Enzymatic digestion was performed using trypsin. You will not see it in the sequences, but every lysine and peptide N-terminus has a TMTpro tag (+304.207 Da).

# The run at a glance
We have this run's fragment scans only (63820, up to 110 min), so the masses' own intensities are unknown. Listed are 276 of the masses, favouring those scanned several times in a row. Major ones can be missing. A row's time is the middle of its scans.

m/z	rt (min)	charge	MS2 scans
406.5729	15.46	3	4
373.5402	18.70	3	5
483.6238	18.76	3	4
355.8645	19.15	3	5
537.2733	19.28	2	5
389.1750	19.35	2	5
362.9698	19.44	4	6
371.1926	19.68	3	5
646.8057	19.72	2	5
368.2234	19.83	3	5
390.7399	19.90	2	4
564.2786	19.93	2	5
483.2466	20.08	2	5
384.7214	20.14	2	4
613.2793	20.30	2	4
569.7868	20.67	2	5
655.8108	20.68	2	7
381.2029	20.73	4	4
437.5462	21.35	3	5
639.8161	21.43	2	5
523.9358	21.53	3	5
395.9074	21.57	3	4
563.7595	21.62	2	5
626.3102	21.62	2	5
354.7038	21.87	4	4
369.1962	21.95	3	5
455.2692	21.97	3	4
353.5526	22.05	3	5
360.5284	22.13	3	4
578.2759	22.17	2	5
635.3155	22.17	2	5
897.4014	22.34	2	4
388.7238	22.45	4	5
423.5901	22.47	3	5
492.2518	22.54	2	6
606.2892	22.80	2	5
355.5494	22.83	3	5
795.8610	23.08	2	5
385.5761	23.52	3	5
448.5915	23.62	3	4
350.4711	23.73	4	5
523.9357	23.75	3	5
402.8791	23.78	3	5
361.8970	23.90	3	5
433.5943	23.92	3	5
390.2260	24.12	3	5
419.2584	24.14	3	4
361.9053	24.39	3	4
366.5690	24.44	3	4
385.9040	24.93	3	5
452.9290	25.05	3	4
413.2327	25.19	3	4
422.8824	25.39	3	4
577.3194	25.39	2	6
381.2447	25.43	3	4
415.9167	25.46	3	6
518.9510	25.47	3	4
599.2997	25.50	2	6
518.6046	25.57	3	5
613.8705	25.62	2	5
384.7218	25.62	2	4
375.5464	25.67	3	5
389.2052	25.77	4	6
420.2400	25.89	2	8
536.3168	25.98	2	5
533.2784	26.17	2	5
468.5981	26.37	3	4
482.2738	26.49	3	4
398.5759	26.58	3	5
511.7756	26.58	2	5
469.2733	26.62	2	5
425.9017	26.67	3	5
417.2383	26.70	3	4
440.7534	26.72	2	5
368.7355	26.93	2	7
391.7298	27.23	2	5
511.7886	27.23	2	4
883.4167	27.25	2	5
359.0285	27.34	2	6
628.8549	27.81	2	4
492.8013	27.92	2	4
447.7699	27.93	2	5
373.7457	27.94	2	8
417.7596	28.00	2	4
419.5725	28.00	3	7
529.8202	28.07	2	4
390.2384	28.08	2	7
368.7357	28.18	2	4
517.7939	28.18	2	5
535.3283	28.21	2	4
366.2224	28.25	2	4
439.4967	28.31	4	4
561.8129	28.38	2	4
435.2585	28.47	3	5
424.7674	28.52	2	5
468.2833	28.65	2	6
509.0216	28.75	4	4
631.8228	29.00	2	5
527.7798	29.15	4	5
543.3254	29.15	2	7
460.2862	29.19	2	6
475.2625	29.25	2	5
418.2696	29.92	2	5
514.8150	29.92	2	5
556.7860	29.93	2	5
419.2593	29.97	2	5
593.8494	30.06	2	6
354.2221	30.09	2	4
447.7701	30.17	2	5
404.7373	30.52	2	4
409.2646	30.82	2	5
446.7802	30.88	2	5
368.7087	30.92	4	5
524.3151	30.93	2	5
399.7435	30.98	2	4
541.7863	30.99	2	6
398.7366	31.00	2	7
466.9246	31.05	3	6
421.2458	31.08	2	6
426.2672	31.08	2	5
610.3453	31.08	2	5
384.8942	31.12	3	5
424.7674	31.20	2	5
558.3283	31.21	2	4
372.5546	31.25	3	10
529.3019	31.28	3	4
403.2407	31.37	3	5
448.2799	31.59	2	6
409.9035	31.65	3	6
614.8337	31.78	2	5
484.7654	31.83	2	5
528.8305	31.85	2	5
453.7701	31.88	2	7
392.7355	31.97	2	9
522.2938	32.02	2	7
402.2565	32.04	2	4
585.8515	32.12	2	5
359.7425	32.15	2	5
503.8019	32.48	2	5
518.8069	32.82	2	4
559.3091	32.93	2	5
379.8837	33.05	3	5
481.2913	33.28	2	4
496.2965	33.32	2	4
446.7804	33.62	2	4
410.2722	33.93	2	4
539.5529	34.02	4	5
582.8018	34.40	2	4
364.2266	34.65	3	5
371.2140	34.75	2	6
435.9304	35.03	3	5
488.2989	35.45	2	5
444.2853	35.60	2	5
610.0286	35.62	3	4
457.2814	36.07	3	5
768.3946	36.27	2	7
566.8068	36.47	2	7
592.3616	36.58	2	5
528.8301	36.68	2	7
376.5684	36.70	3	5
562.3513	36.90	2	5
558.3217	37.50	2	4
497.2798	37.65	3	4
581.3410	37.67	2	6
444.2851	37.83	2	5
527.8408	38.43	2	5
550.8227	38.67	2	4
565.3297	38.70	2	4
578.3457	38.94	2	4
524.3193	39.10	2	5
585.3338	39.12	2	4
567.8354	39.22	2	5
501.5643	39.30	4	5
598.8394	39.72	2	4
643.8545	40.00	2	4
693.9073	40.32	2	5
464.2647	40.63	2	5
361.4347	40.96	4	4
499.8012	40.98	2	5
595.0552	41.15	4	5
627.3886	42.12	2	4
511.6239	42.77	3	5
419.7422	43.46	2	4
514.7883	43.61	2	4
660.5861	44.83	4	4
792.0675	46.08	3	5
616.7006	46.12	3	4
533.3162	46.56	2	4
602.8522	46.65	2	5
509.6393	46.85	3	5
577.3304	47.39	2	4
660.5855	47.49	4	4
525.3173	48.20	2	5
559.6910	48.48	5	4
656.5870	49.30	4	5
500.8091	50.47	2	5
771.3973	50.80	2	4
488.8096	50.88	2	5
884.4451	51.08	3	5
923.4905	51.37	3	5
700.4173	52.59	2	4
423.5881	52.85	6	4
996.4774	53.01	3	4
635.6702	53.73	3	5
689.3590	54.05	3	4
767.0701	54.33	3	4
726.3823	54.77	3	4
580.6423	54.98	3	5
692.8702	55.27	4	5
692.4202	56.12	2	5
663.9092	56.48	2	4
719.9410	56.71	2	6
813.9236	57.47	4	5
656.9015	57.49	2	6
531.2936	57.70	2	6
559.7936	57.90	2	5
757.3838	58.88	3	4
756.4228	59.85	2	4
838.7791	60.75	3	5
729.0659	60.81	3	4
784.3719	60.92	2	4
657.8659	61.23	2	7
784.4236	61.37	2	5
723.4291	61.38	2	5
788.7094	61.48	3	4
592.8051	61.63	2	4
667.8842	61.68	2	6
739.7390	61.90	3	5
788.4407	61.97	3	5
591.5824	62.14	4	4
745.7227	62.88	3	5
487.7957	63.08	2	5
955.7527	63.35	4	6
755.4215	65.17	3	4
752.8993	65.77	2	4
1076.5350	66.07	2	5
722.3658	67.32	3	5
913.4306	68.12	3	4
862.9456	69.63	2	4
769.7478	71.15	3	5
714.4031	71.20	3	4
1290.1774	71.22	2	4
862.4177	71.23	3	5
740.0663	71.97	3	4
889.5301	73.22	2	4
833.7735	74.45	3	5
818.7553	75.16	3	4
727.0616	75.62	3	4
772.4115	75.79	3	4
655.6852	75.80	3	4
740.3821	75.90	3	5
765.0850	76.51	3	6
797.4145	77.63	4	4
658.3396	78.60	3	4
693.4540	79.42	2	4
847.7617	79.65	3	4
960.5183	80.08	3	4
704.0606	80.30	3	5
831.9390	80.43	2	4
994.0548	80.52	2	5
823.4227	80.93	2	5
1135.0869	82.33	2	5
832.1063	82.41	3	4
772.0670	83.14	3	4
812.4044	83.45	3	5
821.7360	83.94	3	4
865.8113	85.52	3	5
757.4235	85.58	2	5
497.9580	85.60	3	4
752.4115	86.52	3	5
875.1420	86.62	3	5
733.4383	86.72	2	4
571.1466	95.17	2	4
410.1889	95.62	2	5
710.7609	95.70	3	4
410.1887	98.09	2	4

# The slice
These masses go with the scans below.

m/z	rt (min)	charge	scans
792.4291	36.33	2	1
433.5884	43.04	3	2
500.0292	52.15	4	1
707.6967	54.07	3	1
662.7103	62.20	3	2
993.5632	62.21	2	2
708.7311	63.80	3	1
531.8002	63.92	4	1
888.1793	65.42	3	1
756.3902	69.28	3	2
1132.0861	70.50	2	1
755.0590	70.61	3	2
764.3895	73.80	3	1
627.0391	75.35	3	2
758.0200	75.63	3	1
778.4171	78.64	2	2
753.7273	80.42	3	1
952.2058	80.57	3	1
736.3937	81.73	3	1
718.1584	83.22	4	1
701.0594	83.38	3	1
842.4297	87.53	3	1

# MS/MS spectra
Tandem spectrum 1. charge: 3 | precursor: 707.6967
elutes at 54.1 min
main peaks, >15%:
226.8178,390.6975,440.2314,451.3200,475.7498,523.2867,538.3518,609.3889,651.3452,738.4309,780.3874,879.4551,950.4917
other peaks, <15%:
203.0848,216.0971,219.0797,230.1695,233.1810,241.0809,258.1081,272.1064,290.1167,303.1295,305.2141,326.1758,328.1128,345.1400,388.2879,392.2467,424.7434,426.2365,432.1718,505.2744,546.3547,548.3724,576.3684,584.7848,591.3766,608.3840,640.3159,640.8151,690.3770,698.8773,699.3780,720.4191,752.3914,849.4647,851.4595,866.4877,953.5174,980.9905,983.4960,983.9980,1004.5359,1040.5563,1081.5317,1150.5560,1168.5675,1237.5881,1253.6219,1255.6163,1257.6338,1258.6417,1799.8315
Interpreted peaks: {"y1": 451.3200, "y2": 538.3518, "y3": 609.3889, "y4": 738.4309, "y5": 866.4877, "y6": 953.5174, "y7": 1040.5563, "b1": 392.2467, "b2": 523.2867, "b3": 651.3452, "b4": 780.3874, "b5": 879.4551, "b6": 950.4917, "b7": 1081.5317, "b8": 1168.5675, "y3-H2O": 591.3766, "y4-H2O": 720.4191, "y5-NH3": 849.4647, "y5-H2O(2+)": 424.7434, "b2-H2O": 505.2744, "b8-H2O": 1150.5560, "b9-H2O": 1237.5881, "a4": 752.3914, "a5": 851.4595, "int. AM": 203.0848, "int. SQ": 216.0971, "int. MS": 219.0797, "int. QE": 258.1081, "int. AMS-H2O": 272.1064, "int. AMS": 290.1167, "int. SSQ": 303.1295, "int. SQE": 345.1400, "int. SSQE": 432.1718, "intact tag": 305.2141}
Match: SMQEVAMSSQEASK
Confidence: 99%

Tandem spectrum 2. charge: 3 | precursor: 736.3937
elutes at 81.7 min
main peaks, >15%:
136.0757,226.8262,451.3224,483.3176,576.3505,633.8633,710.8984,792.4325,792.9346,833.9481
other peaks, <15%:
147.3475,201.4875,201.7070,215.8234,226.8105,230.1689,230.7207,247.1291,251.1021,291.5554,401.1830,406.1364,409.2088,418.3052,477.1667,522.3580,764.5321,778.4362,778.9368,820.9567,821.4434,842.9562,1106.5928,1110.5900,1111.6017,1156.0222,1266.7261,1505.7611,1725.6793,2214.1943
Interpreted peaks: {"y2": 247.1291, "b3(2+)": 483.3176, "b5(2+)": 576.3505, "b6": 1266.7261, "b6(2+)": 633.8633, "b8(2+)": 710.8984, "b9(2+)": 792.4325, "b10(2+)": 842.9562, "b10-H2O(2+)": 833.9481, "imm Y": 136.0757, "b9(2+) isotope": 792.9346}
Match: LKDGEDPGYTLYDL
Confidence: 99%

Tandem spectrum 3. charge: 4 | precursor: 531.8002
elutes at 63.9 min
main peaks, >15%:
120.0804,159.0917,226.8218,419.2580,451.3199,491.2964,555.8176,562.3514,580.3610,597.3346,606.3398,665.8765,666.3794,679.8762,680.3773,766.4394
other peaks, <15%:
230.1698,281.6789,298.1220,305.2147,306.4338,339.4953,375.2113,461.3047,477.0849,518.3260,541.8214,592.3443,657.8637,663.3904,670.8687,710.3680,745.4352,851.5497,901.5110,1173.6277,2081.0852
Interpreted peaks: {"y1": 451.3199, "y2": 580.3610, "y3": 766.4394, "b3(2+)": 491.2964, "b4(2+)": 555.8176, "b5(2+)": 606.3398, "b6(2+)": 679.8762, "y2-H2O": 562.3514, "y2-H2O(2+)": 281.6789, "y3-NH3(2+)": 375.2113, "b5-H2O(2+)": 597.3346, "b6-H2O(2+)": 670.8687, "imm F": 120.0804, "imm W": 159.0917, "intact tag": 305.2147, "b6(2+) isotope": 680.3773}
Match: EKDETFWEK
Confidence: 99%

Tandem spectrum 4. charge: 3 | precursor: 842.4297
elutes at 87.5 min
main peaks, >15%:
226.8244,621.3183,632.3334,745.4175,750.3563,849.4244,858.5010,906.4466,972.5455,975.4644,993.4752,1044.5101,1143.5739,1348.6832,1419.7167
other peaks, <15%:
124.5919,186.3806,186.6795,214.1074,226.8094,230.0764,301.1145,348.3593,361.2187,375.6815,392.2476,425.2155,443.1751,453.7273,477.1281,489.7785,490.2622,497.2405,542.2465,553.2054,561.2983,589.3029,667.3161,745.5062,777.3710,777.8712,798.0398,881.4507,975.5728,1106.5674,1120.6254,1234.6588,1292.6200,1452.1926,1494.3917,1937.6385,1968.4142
Interpreted peaks: {"y3": 361.2187, "y4": 490.2622, "y5": 561.2983, "y6": 632.3334, "y7": 745.4175, "y8": 858.5010, "y9": 972.5455, "y12": 1348.6832, "y13": 1419.7167, "b1": 392.2476, "b3": 621.3183, "b4": 750.3563, "b5": 849.4244, "b6": 906.4466, "b7": 993.4752, "b8": 1106.5674, "b10": 1292.6200, "b7-H2O": 975.4644, "int. ND": 230.0764, "int. ADN": 301.1145}
Match: SNDEVGSLADNFNIIAAEVSR
Confidence: 99%

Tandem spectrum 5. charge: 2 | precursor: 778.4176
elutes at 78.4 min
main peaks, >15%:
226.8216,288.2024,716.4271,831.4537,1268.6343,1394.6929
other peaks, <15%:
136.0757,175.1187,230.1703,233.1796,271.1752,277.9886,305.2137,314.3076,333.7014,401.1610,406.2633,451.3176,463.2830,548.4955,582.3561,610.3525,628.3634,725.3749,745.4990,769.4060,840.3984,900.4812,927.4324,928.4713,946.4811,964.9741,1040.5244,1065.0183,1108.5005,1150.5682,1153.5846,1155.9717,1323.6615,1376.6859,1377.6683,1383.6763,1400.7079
Interpreted peaks: {"y1": 175.1187, "y2": 288.2024, "y6": 716.4271, "y7": 831.4537, "y8": 946.4811, "y10": 1150.5682, "b1": 406.2633, "b2": 463.2830, "b3": 610.3525, "b4": 725.3749, "b5": 840.3984, "b6": 927.4324, "b7": 1040.5244, "b8": 1153.5846, "b9": 1268.6343, "y2-NH3": 271.1752, "y8-H2O": 928.4713, "a3": 582.3561, "precursor-H2O(2+)": 769.4060, "intact tag": 305.2137}
Match: TGFN(+0.98)DSLLDIR
Confidence: 99%

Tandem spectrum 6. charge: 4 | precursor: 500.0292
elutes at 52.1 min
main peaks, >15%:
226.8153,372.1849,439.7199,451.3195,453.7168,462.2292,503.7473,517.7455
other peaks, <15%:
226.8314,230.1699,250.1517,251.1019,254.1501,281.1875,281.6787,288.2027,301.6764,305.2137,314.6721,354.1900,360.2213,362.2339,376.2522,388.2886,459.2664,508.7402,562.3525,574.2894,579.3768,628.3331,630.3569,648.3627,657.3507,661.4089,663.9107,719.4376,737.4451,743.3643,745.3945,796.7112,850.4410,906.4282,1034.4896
Interpreted peaks: {"y1": 451.3195, "y2": 579.3768, "y4": 737.4451, "b1": 362.2339, "b2(2+)": 250.1517, "b3": 628.3331, "b3(2+)": 314.6721, "b4": 743.3643, "b4(2+)": 372.1849, "b5": 906.4282, "b5(2+)": 453.7168, "b6": 1034.4896, "b6(2+)": 517.7455, "b7(2+)": 574.2894, "y2-NH3": 562.3525, "y2-NH3(2+)": 281.6787, "y4-H2O": 719.4376, "y4-H2O(2+)": 360.2213, "b6-H2O(2+)": 508.7402, "intact tag": 305.2137}
Match: GHEDYQIIGTQK
Confidence: 99%

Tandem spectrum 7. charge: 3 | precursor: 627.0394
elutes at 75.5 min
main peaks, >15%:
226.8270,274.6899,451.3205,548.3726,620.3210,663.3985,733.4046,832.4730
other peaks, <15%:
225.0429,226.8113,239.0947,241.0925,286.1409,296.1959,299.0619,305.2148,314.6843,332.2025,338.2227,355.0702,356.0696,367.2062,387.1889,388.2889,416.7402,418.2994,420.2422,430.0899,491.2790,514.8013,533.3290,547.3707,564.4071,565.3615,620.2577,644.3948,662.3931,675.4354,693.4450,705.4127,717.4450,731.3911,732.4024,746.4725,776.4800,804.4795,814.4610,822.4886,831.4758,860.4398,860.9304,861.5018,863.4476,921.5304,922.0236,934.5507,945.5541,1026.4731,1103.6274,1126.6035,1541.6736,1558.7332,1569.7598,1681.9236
Interpreted peaks: {"y1": 451.3205, "y2": 548.3726, "y2(2+)": 274.6899, "y3": 663.3985, "y3(2+)": 332.2025, "y4": 776.4800, "y6": 934.5507, "b2": 491.2790, "b3": 620.3210, "b4": 733.4046, "b5": 832.4730, "b6": 945.5541, "b8": 1103.6274, "b5-H2O": 814.4610, "a4": 705.4127, "a5": 804.4795, "int. GID": 286.1409, "int. TGID": 387.1889, "intact tag": 305.2148}
Match: GEELVITGIDPK
Confidence: 99%
Looks chimeric with: VSLAADPVEEIK, charge 3, m/z 627.04; its peaks: y2 564.4071, b4 675.4354, y3 693.4450, b5 746.4725, y4 822.4886, b6 861.5018

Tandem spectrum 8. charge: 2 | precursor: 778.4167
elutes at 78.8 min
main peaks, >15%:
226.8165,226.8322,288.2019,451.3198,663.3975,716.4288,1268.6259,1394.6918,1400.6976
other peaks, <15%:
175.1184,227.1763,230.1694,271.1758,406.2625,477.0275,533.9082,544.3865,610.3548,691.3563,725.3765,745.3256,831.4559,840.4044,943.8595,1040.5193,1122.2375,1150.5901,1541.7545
The same precursor as scan 5 and at about the same time. Recurring here: that scan's b4, b5, b7, b9, y1, y2, y6 and y7.
Interpreted peaks: {"y1": 175.1184, "y2": 288.2019, "y6": 716.4288, "y7": 831.4559, "b1": 406.2625, "b3": 610.3548, "b4": 725.3765, "b5": 840.4044, "b7": 1040.5193, "b9": 1268.6259, "y2-NH3": 271.1758, "int. LL": 227.1763}
Match: TGFN(+0.98)DSLLDIR
Confidence: 99%

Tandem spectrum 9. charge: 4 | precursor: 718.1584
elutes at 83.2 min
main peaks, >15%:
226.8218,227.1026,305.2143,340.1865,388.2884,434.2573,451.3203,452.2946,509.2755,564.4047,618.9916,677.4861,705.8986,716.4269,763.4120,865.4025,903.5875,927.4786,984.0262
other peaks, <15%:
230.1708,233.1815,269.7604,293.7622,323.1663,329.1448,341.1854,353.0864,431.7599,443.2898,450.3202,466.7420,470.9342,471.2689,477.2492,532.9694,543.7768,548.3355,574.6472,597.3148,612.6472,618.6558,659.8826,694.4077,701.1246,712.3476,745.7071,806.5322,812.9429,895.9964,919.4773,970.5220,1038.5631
Interpreted peaks: {"y1": 451.3203, "y2": 564.4047, "y3": 677.4861, "y4": 806.5322, "y5": 903.5875, "y5(2+)": 452.2946, "b1": 434.2573, "b2": 597.3148, "b3": 712.3476, "b4": 865.4025, "b6(2+)": 705.8986, "b6(3+)": 470.9342, "b7(2+)": 763.4120, "b7(3+)": 509.2755, "b8(2+)": 812.9429, "b10(2+)": 927.4786, "b10(3+)": 618.6558, "b11(2+)": 984.0262, "y5-H2O(2+)": 443.2898, "int. PE": 227.1026, "int. DVN": 329.1448, "int. LPE": 340.1865, "int. KD": 548.3355, "intact tag": 305.2143, "b6(3+) isotope": 471.2689, "b10(3+) isotope": 618.9916}
Match: EYDH(+15.99)IKDVNDLPELLK
Confidence: 90%

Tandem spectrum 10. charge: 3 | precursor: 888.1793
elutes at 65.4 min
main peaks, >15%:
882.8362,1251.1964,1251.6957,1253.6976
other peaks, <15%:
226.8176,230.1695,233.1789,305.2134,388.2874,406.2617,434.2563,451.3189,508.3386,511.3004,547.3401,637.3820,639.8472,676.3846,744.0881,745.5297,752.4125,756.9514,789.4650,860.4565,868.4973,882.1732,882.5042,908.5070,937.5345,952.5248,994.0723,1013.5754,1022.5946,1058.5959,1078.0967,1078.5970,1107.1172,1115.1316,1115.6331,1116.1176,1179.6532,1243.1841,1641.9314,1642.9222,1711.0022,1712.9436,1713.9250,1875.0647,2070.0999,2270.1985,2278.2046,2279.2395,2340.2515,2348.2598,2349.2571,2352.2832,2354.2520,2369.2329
Interpreted peaks: {"y1": 451.3189, "y2": 508.3386, "y3": 637.3820, "y4": 752.4125, "y5": 908.5070, "y6(2+)": 511.3004, "y8(2+)": 639.8472, "y9": 1711.0022, "y10(2+)": 937.5345, "y11(2+)": 994.0723, "y12(2+)": 1058.5959, "y13(2+)": 1115.1316, "b1": 434.2563, "b2": 547.3401, "b3": 676.3846, "b4": 789.4650, "b5": 952.5248, "b7(2+)": 756.9514, "b8": 1641.9314, "b11(2+)": 1013.5754, "b12(2+)": 1078.0967, "a1": 406.2617, "precursor-H2O(3+)": 882.1732, "precursor-NH3(3+)": 882.5042, "intact tag": 305.2134, "precursor-NH3(3+) isotope": 882.8362, "y13(2+) isotope": 1115.6331, "b8 isotope": 1642.9222}
Match: EIEIYKQELRDEGK
Confidence: 99%

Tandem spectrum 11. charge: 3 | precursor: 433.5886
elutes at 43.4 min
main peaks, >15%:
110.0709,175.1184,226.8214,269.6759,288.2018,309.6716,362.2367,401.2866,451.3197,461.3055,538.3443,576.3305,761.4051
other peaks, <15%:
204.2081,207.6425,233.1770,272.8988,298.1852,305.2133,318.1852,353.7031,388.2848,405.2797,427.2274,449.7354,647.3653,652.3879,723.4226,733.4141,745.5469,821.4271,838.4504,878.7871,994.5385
Interpreted peaks: {"y1": 175.1184, "y2": 288.2018, "y3": 401.2866, "y4": 538.3443, "y4(2+)": 269.6759, "y5": 652.3879, "y6": 723.4226, "y7": 838.4504, "b1": 362.2367, "b2": 461.3055, "b3": 576.3305, "b4": 647.3653, "b5": 761.4051, "b6(2+)": 449.7354, "y5-NH3(2+)": 318.1852, "y6-NH3(2+)": 353.7031, "y7-NH3": 821.4271, "a5": 733.4141, "imm H": 110.0709, "intact tag": 305.2133}
Match: GVN(+0.98)ANHIIR
Confidence: 99%

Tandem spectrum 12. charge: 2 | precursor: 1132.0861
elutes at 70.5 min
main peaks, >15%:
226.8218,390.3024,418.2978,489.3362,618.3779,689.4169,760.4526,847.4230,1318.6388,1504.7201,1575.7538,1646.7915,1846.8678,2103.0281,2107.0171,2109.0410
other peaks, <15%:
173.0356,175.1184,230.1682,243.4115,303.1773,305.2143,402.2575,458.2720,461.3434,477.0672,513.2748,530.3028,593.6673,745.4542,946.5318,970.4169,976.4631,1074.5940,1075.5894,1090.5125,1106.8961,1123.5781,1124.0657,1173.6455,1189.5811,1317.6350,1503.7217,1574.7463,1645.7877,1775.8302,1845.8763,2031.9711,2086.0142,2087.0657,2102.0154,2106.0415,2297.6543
Interpreted peaks: {"y1": 175.1184, "y3": 303.1773, "y5": 530.3028, "y8": 847.4230, "y9": 976.4631, "y10": 1090.5125, "y11": 1189.5811, "y12": 1317.6350, "y13": 1503.7217, "y14": 1574.7463, "y15": 1645.7877, "y17": 1845.8763, "b1": 418.2978, "b2": 489.3362, "b3": 618.3779, "b4": 689.4169, "b5": 760.4526, "b6": 946.5318, "b7": 1074.5940, "b8": 1173.6455, "y5-NH3": 513.2748, "a1": 390.3024, "a2": 461.3434, "precursor-NH3(2+)": 1123.5781, "intact tag": 305.2143, "y12 isotope": 1318.6388}
Match: IAEAAWQVNESTENIGAR
Confidence: 99%

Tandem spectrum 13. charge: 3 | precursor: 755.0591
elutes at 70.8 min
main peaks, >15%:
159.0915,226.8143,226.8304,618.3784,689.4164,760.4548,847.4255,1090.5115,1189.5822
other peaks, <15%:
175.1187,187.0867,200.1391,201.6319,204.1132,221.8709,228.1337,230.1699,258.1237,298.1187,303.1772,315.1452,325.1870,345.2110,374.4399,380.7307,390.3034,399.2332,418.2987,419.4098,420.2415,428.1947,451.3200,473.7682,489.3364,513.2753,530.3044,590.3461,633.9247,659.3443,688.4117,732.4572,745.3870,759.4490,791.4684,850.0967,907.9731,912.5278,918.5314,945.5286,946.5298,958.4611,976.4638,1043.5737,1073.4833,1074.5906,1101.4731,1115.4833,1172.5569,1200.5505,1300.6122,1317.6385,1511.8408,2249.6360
Same neutral mass as scan 12, at another charge and at about the same time. Shared peaks include scan 12's y1, y3, y5, y8, y9, y10, y11 and y12.
Interpreted peaks: {"y1": 175.1187, "y3": 303.1772, "y5": 530.3044, "y6": 659.3443, "y8": 847.4255, "y9": 976.4638, "y10": 1090.5115, "y11": 1189.5822, "y12": 1317.6385, "b1": 418.2987, "b2": 489.3364, "b3": 618.3784, "b4": 689.4164, "b5": 760.4548, "b6": 946.5298, "b7": 1074.5906, "y4-NH3": 399.2332, "y5-NH3": 513.2753, "y9-H2O": 958.4611, "y10-NH3": 1073.4833, "y11-NH3": 1172.5569, "y12-NH3": 1300.6122, "a1": 390.3034, "a5": 732.4572, "a6": 918.5314, "int. QV-CO": 200.1391, "int. QV": 228.1337, "int. AW": 258.1237, "int. WQ": 315.1452, "imm W": 159.0915}
Match: IAEAAWQVNESTENIGAR
Confidence: 99%

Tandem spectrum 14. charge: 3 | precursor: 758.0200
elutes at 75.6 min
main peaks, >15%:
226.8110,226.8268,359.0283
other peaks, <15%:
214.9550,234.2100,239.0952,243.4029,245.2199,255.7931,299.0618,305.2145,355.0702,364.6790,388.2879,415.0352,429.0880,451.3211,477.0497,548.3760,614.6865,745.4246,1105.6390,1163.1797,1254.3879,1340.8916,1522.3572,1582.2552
Interpreted peaks: -
Match: no peptide assigned

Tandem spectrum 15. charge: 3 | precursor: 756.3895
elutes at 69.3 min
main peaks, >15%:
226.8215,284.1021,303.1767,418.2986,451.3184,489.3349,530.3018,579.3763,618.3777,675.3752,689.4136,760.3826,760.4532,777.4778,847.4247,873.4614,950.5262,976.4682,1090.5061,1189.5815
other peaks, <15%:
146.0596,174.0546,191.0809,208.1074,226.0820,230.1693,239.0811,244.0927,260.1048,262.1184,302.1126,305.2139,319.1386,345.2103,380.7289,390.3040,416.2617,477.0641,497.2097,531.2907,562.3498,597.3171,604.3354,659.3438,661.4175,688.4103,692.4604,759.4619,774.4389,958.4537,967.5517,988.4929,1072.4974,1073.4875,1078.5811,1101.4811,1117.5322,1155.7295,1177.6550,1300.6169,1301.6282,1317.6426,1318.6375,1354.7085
Relative to scan 12, this peptide measures about 3.99 Da heavier. Recurring here: scan 12's b5, y3, y5, y8, y9, y10, y11 and y12. Moved by the same mass: that scan's b6 to 950.5262, b7 to 1078.5811, b8 to 1177.6550.
Interpreted peaks: {"y3": 303.1767, "y4": 416.2617, "y5": 530.3018, "y6": 659.3438, "y8": 847.4247, "y9": 976.4682, "y10": 1090.5061, "y11": 1189.5815, "y12": 1317.6426, "b1": 418.2986, "b2": 489.3349, "b3": 618.3777, "b4": 689.4136, "b5": 760.4532, "b6": 950.5262, "b7": 1078.5811, "b8": 1177.6550, "y9-H2O": 958.4537, "y10-H2O": 1072.4974, "y10-NH3": 1073.4875, "y12-NH3": 1300.6169, "a1": 390.3040, "a4": 661.4175, "int. NE-H2O": 226.0820, "int. NE": 244.0927, "int. AW(+3.99)": 262.1184, "int. W(+3.99)Q": 319.1386, "intact tag": 305.2139, "y12-NH3 isotope": 1301.6282, "y12 isotope": 1318.6375}
Match: IAEAAW(+3.99)QVNESTENIGAR
Confidence: 90%

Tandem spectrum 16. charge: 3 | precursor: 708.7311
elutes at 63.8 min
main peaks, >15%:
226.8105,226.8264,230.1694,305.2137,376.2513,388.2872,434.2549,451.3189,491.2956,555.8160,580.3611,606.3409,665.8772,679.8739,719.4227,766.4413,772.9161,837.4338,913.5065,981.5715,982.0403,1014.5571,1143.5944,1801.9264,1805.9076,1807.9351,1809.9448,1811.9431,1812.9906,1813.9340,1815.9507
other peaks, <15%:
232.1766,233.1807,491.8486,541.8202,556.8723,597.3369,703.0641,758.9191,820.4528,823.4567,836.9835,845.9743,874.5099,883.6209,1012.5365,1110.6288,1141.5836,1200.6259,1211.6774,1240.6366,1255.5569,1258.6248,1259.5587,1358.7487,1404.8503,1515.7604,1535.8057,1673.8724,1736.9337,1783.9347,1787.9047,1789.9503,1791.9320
The same neutral mass as scan 3, at another charge and at about the same time. The peaks in common include scan 3's b3(2+), b4(2+), b5(2+), b6(2+), y1, y2 and y3.
Interpreted peaks: {"y1": 451.3189, "y2": 580.3611, "y3": 766.4413, "y4": 913.5065, "y5": 1014.5571, "y6": 1143.5944, "y7": 1258.6248, "y8(2+)": 845.9743, "b1": 434.2549, "b3(2+)": 491.2956, "b4": 1110.6288, "b4(2+)": 555.8160, "b5": 1211.6774, "b5(2+)": 606.3409, "b6": 1358.7487, "b6(2+)": 679.8739, "b7(2+)": 772.9161, "b8": 1673.8724, "b8(2+)": 837.4338, "b5-H2O(2+)": 597.3369, "intact tag": 305.2137}
Match: EKDETFWEK
Confidence: 99%

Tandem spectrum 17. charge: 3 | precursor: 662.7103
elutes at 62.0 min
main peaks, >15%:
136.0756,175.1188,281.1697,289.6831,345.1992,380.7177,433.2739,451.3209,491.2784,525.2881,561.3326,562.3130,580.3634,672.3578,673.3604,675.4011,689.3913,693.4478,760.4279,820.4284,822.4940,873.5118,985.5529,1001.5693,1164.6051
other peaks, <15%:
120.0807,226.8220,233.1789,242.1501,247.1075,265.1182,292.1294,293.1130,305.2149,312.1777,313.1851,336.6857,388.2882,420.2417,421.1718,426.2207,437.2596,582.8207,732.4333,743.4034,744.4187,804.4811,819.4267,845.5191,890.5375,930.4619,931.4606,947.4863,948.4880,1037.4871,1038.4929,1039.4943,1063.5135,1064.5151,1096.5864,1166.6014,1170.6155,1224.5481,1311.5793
Interpreted peaks: {"y1": 451.3209, "y2": 580.3634, "y3": 693.4478, "y4": 822.4940, "y5": 985.5529, "b1": 433.2739, "b2": 561.3326, "b3": 689.3913, "b4": 760.4279, "b5": 873.5118, "b6": 1001.5693, "y4-H2O": 804.4811, "y6-NH3": 1096.5864, "b3-NH3": 672.3578, "b4-NH3": 743.4034, "a4": 732.4333, "a5": 845.5191, "int. LQ": 242.1501, "int. YE-CO": 265.1182, "int. QY": 292.1294, "int. YE": 293.1130, "int. QAL": 313.1851, "int. QYE": 421.1718, "imm Y": 136.0756, "intact tag": 305.2149}
Match: QQQALQYELEK
Confidence: 99%

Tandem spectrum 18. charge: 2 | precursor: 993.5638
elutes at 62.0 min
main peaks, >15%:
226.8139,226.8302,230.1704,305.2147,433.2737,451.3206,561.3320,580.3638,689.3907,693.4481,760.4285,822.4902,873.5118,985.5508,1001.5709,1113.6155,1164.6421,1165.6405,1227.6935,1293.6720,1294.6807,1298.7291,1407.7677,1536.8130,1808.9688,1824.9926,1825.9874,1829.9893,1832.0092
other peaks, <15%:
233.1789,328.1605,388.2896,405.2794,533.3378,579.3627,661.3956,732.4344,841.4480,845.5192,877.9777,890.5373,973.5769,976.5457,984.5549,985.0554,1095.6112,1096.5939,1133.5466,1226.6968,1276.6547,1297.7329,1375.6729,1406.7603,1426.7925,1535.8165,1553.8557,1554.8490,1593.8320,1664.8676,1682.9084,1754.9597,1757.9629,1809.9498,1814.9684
The same neutral mass as scan 17, at another charge and at about the same time. Shared peaks include that scan's b4, b5, b6, y1, y2, y3, y4 and y5.
Interpreted peaks: {"y1": 451.3206, "y2": 580.3638, "y3": 693.4481, "y4": 822.4902, "y5": 985.5508, "y6": 1113.6155, "y7": 1226.6968, "y8": 1297.7329, "y10": 1553.8557, "b1": 433.2737, "b2": 561.3320, "b3": 689.3907, "b4": 760.4285, "b5": 873.5118, "b6": 1001.5709, "b7": 1164.6421, "b8": 1293.6720, "b9": 1406.7603, "b10": 1535.8165, "y6-H2O": 1095.6112, "y6-NH3": 1096.5939, "y10-NH3": 1536.8130, "b8-NH3": 1276.6547, "a1": 405.2794, "a2": 533.3378, "a3": 661.3956, "a4": 732.4344, "a5": 845.5192, "a6": 973.5769, "precursor-H2O(2+)": 984.5549, "precursor-NH3(2+)": 985.0554, "int. QQA": 328.1605, "intact tag": 305.2147, "b7 isotope": 1165.6405, "y7 isotope": 1227.6935, "b8 isotope": 1294.6807, "y8 isotope": 1298.7291, "b9 isotope": 1407.7677}
Match: QQQALQYELEK
Confidence: 99%

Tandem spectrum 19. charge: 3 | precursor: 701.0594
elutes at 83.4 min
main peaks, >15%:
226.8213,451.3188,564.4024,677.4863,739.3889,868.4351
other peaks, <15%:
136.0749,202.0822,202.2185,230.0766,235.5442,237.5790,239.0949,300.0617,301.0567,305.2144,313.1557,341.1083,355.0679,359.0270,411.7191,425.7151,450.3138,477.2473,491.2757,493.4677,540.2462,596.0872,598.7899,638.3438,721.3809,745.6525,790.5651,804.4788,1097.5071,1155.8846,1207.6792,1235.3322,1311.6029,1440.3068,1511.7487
Interpreted peaks: {"y1": 451.3188, "y2": 564.4024, "y3": 677.4863, "y4": 790.5651, "b2": 491.2757, "b10": 1311.6029, "imm Y": 136.0749, "intact tag": 305.2144}
Match: ADDYTGPATDLLLK
Confidence: 90%

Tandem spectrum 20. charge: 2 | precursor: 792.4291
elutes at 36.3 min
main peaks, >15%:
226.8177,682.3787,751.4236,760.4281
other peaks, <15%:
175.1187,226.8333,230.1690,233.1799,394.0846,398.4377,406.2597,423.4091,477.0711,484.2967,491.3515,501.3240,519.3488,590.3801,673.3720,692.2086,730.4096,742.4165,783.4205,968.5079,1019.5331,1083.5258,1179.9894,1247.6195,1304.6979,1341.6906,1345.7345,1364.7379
Interpreted peaks: {"y1": 175.1187, "y4": 501.3240, "b1": 406.2597, "b2": 519.3488, "b3": 590.3801, "b7": 968.5079, "b8": 1083.5258, "y4-NH3": 484.2967, "b8-CH4SO": 1019.5331, "b11-CH4SO": 1345.7345, "a2": 491.3515, "precursor-CH4SO(2+)": 760.4281, "precursor-H2O(2+)": 783.4205}
Match: TIAM(+15.99)GSSDGLRR
Confidence: 99%

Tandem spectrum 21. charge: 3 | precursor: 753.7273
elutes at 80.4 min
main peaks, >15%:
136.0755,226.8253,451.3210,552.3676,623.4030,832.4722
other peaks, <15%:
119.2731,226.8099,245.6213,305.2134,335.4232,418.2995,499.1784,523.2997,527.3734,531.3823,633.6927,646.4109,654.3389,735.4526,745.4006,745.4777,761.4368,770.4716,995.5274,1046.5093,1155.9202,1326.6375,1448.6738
Interpreted peaks: {"y1": 451.3210, "y2": 552.3676, "y3": 623.4030, "y4": 770.4716, "b1": 418.2995, "b2": 531.3823, "b3": 646.4109, "b4": 761.4368, "b5": 832.4722, "b6": 995.5274, "b9": 1326.6375, "imm Y": 136.0755, "intact tag": 305.2134}
Match: LIN(+0.98)DAYDSEYFATK
Confidence: 99%

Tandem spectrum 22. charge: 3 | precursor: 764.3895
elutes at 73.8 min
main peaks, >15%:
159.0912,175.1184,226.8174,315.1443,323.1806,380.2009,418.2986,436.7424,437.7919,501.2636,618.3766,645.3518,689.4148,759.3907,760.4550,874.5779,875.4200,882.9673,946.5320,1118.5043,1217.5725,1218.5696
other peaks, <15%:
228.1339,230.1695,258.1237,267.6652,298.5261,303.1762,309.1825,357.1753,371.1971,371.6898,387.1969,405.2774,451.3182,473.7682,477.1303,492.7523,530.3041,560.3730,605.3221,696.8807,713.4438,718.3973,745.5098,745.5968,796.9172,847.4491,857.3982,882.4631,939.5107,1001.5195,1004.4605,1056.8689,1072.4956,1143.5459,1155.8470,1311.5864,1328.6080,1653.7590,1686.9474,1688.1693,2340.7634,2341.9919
Compared with scan 12, the neutral mass is about 27.99 Da heavier. The peaks in common include scan 12's b1, b3, b4, b5, b6, y1, y3 and y5. Shifted by that mass: scan 12's y8 to 875.4200, y9 to 1004.4605, y10 to 1118.5043, y11 to 1217.5725.
Interpreted peaks: {"y1": 175.1184, "y3": 303.1762, "y5": 530.3041, "y8": 875.4200, "y9": 1004.4605, "y10": 1118.5043, "y11": 1217.5725, "b1": 418.2986, "b3": 618.3766, "b4": 689.4148, "b5": 760.4550, "b6": 946.5320, "y12-NH3": 1328.6080, "int. ENI": 357.1753, "imm W": 159.0912, "y11 isotope": 1218.5696}
Match: IAEAAWQVNES(+27.99)TENIGAR
Confidence: 50%
Alternative assignments: IAEAAWQVNEST(+27.99)ENIGAR - 35%

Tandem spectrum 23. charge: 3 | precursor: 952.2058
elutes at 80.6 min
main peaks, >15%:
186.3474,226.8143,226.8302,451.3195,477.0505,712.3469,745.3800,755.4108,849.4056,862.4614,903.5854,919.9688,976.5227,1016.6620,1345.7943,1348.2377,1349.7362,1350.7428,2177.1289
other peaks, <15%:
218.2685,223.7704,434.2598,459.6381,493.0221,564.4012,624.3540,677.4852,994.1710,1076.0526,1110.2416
Relative to scan 9, this peptide measures about 15.01 Da lighter. Recurring here: that scan's b1, b3, y1, y2, y3 and y5. Moved by the same mass, divided by the ion's charge: that scan's b10(2+) to 919.9688, b11(2+) to 976.5227.
Interpreted peaks: {"y1": 451.3195, "y2": 564.4012, "y3": 677.4852, "y5": 903.5854, "y6": 1016.6620, "y9": 1345.7943, "b1": 434.2598, "b3": 712.3469, "b4": 849.4056, "b7(2+)": 755.4108, "b9(2+)": 862.4614, "b10(2+)": 919.9688, "b11(2+)": 976.5227}
Match: EYDHIKDVN(+0.98)DLPELLK
Confidence: 98%

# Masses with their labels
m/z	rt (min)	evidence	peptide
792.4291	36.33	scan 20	TIAM(+15.99)GSSDGLRR
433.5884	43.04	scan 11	GVN(+0.98)ANHIIR
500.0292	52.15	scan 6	GHEDYQIIGTQK
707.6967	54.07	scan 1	SMQEVAMSSQEASK
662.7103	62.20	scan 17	QQQALQYELEK
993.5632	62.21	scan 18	QQQALQYELEK
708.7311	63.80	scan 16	EKDETFWEK
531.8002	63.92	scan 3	EKDETFWEK
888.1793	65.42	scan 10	EIEIYKQELRDEGK
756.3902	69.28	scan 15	IAEAAW(+3.99)QVNESTENIGAR
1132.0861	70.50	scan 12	IAEAAWQVNESTENIGAR
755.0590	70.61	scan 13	IAEAAWQVNESTENIGAR
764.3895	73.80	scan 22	IAEAAWQVNES(+27.99)TENIGAR (site uncertain)
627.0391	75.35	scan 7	GEELVITGIDPK
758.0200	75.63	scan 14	not assigned
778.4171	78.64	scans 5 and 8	TGFN(+0.98)DSLLDIR
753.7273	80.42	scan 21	LIN(+0.98)DAYDSEYFATK
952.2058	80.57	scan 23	EYDHIKDVN(+0.98)DLPELLK
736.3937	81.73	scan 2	LKDGEDPGYTLYDL
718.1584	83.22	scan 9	EYDH(+15.99)IKDVNDLPELLK
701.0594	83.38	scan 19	ADDYTGPATDLLLK
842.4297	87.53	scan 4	SNDEVGSLADNFNIIAAEVSR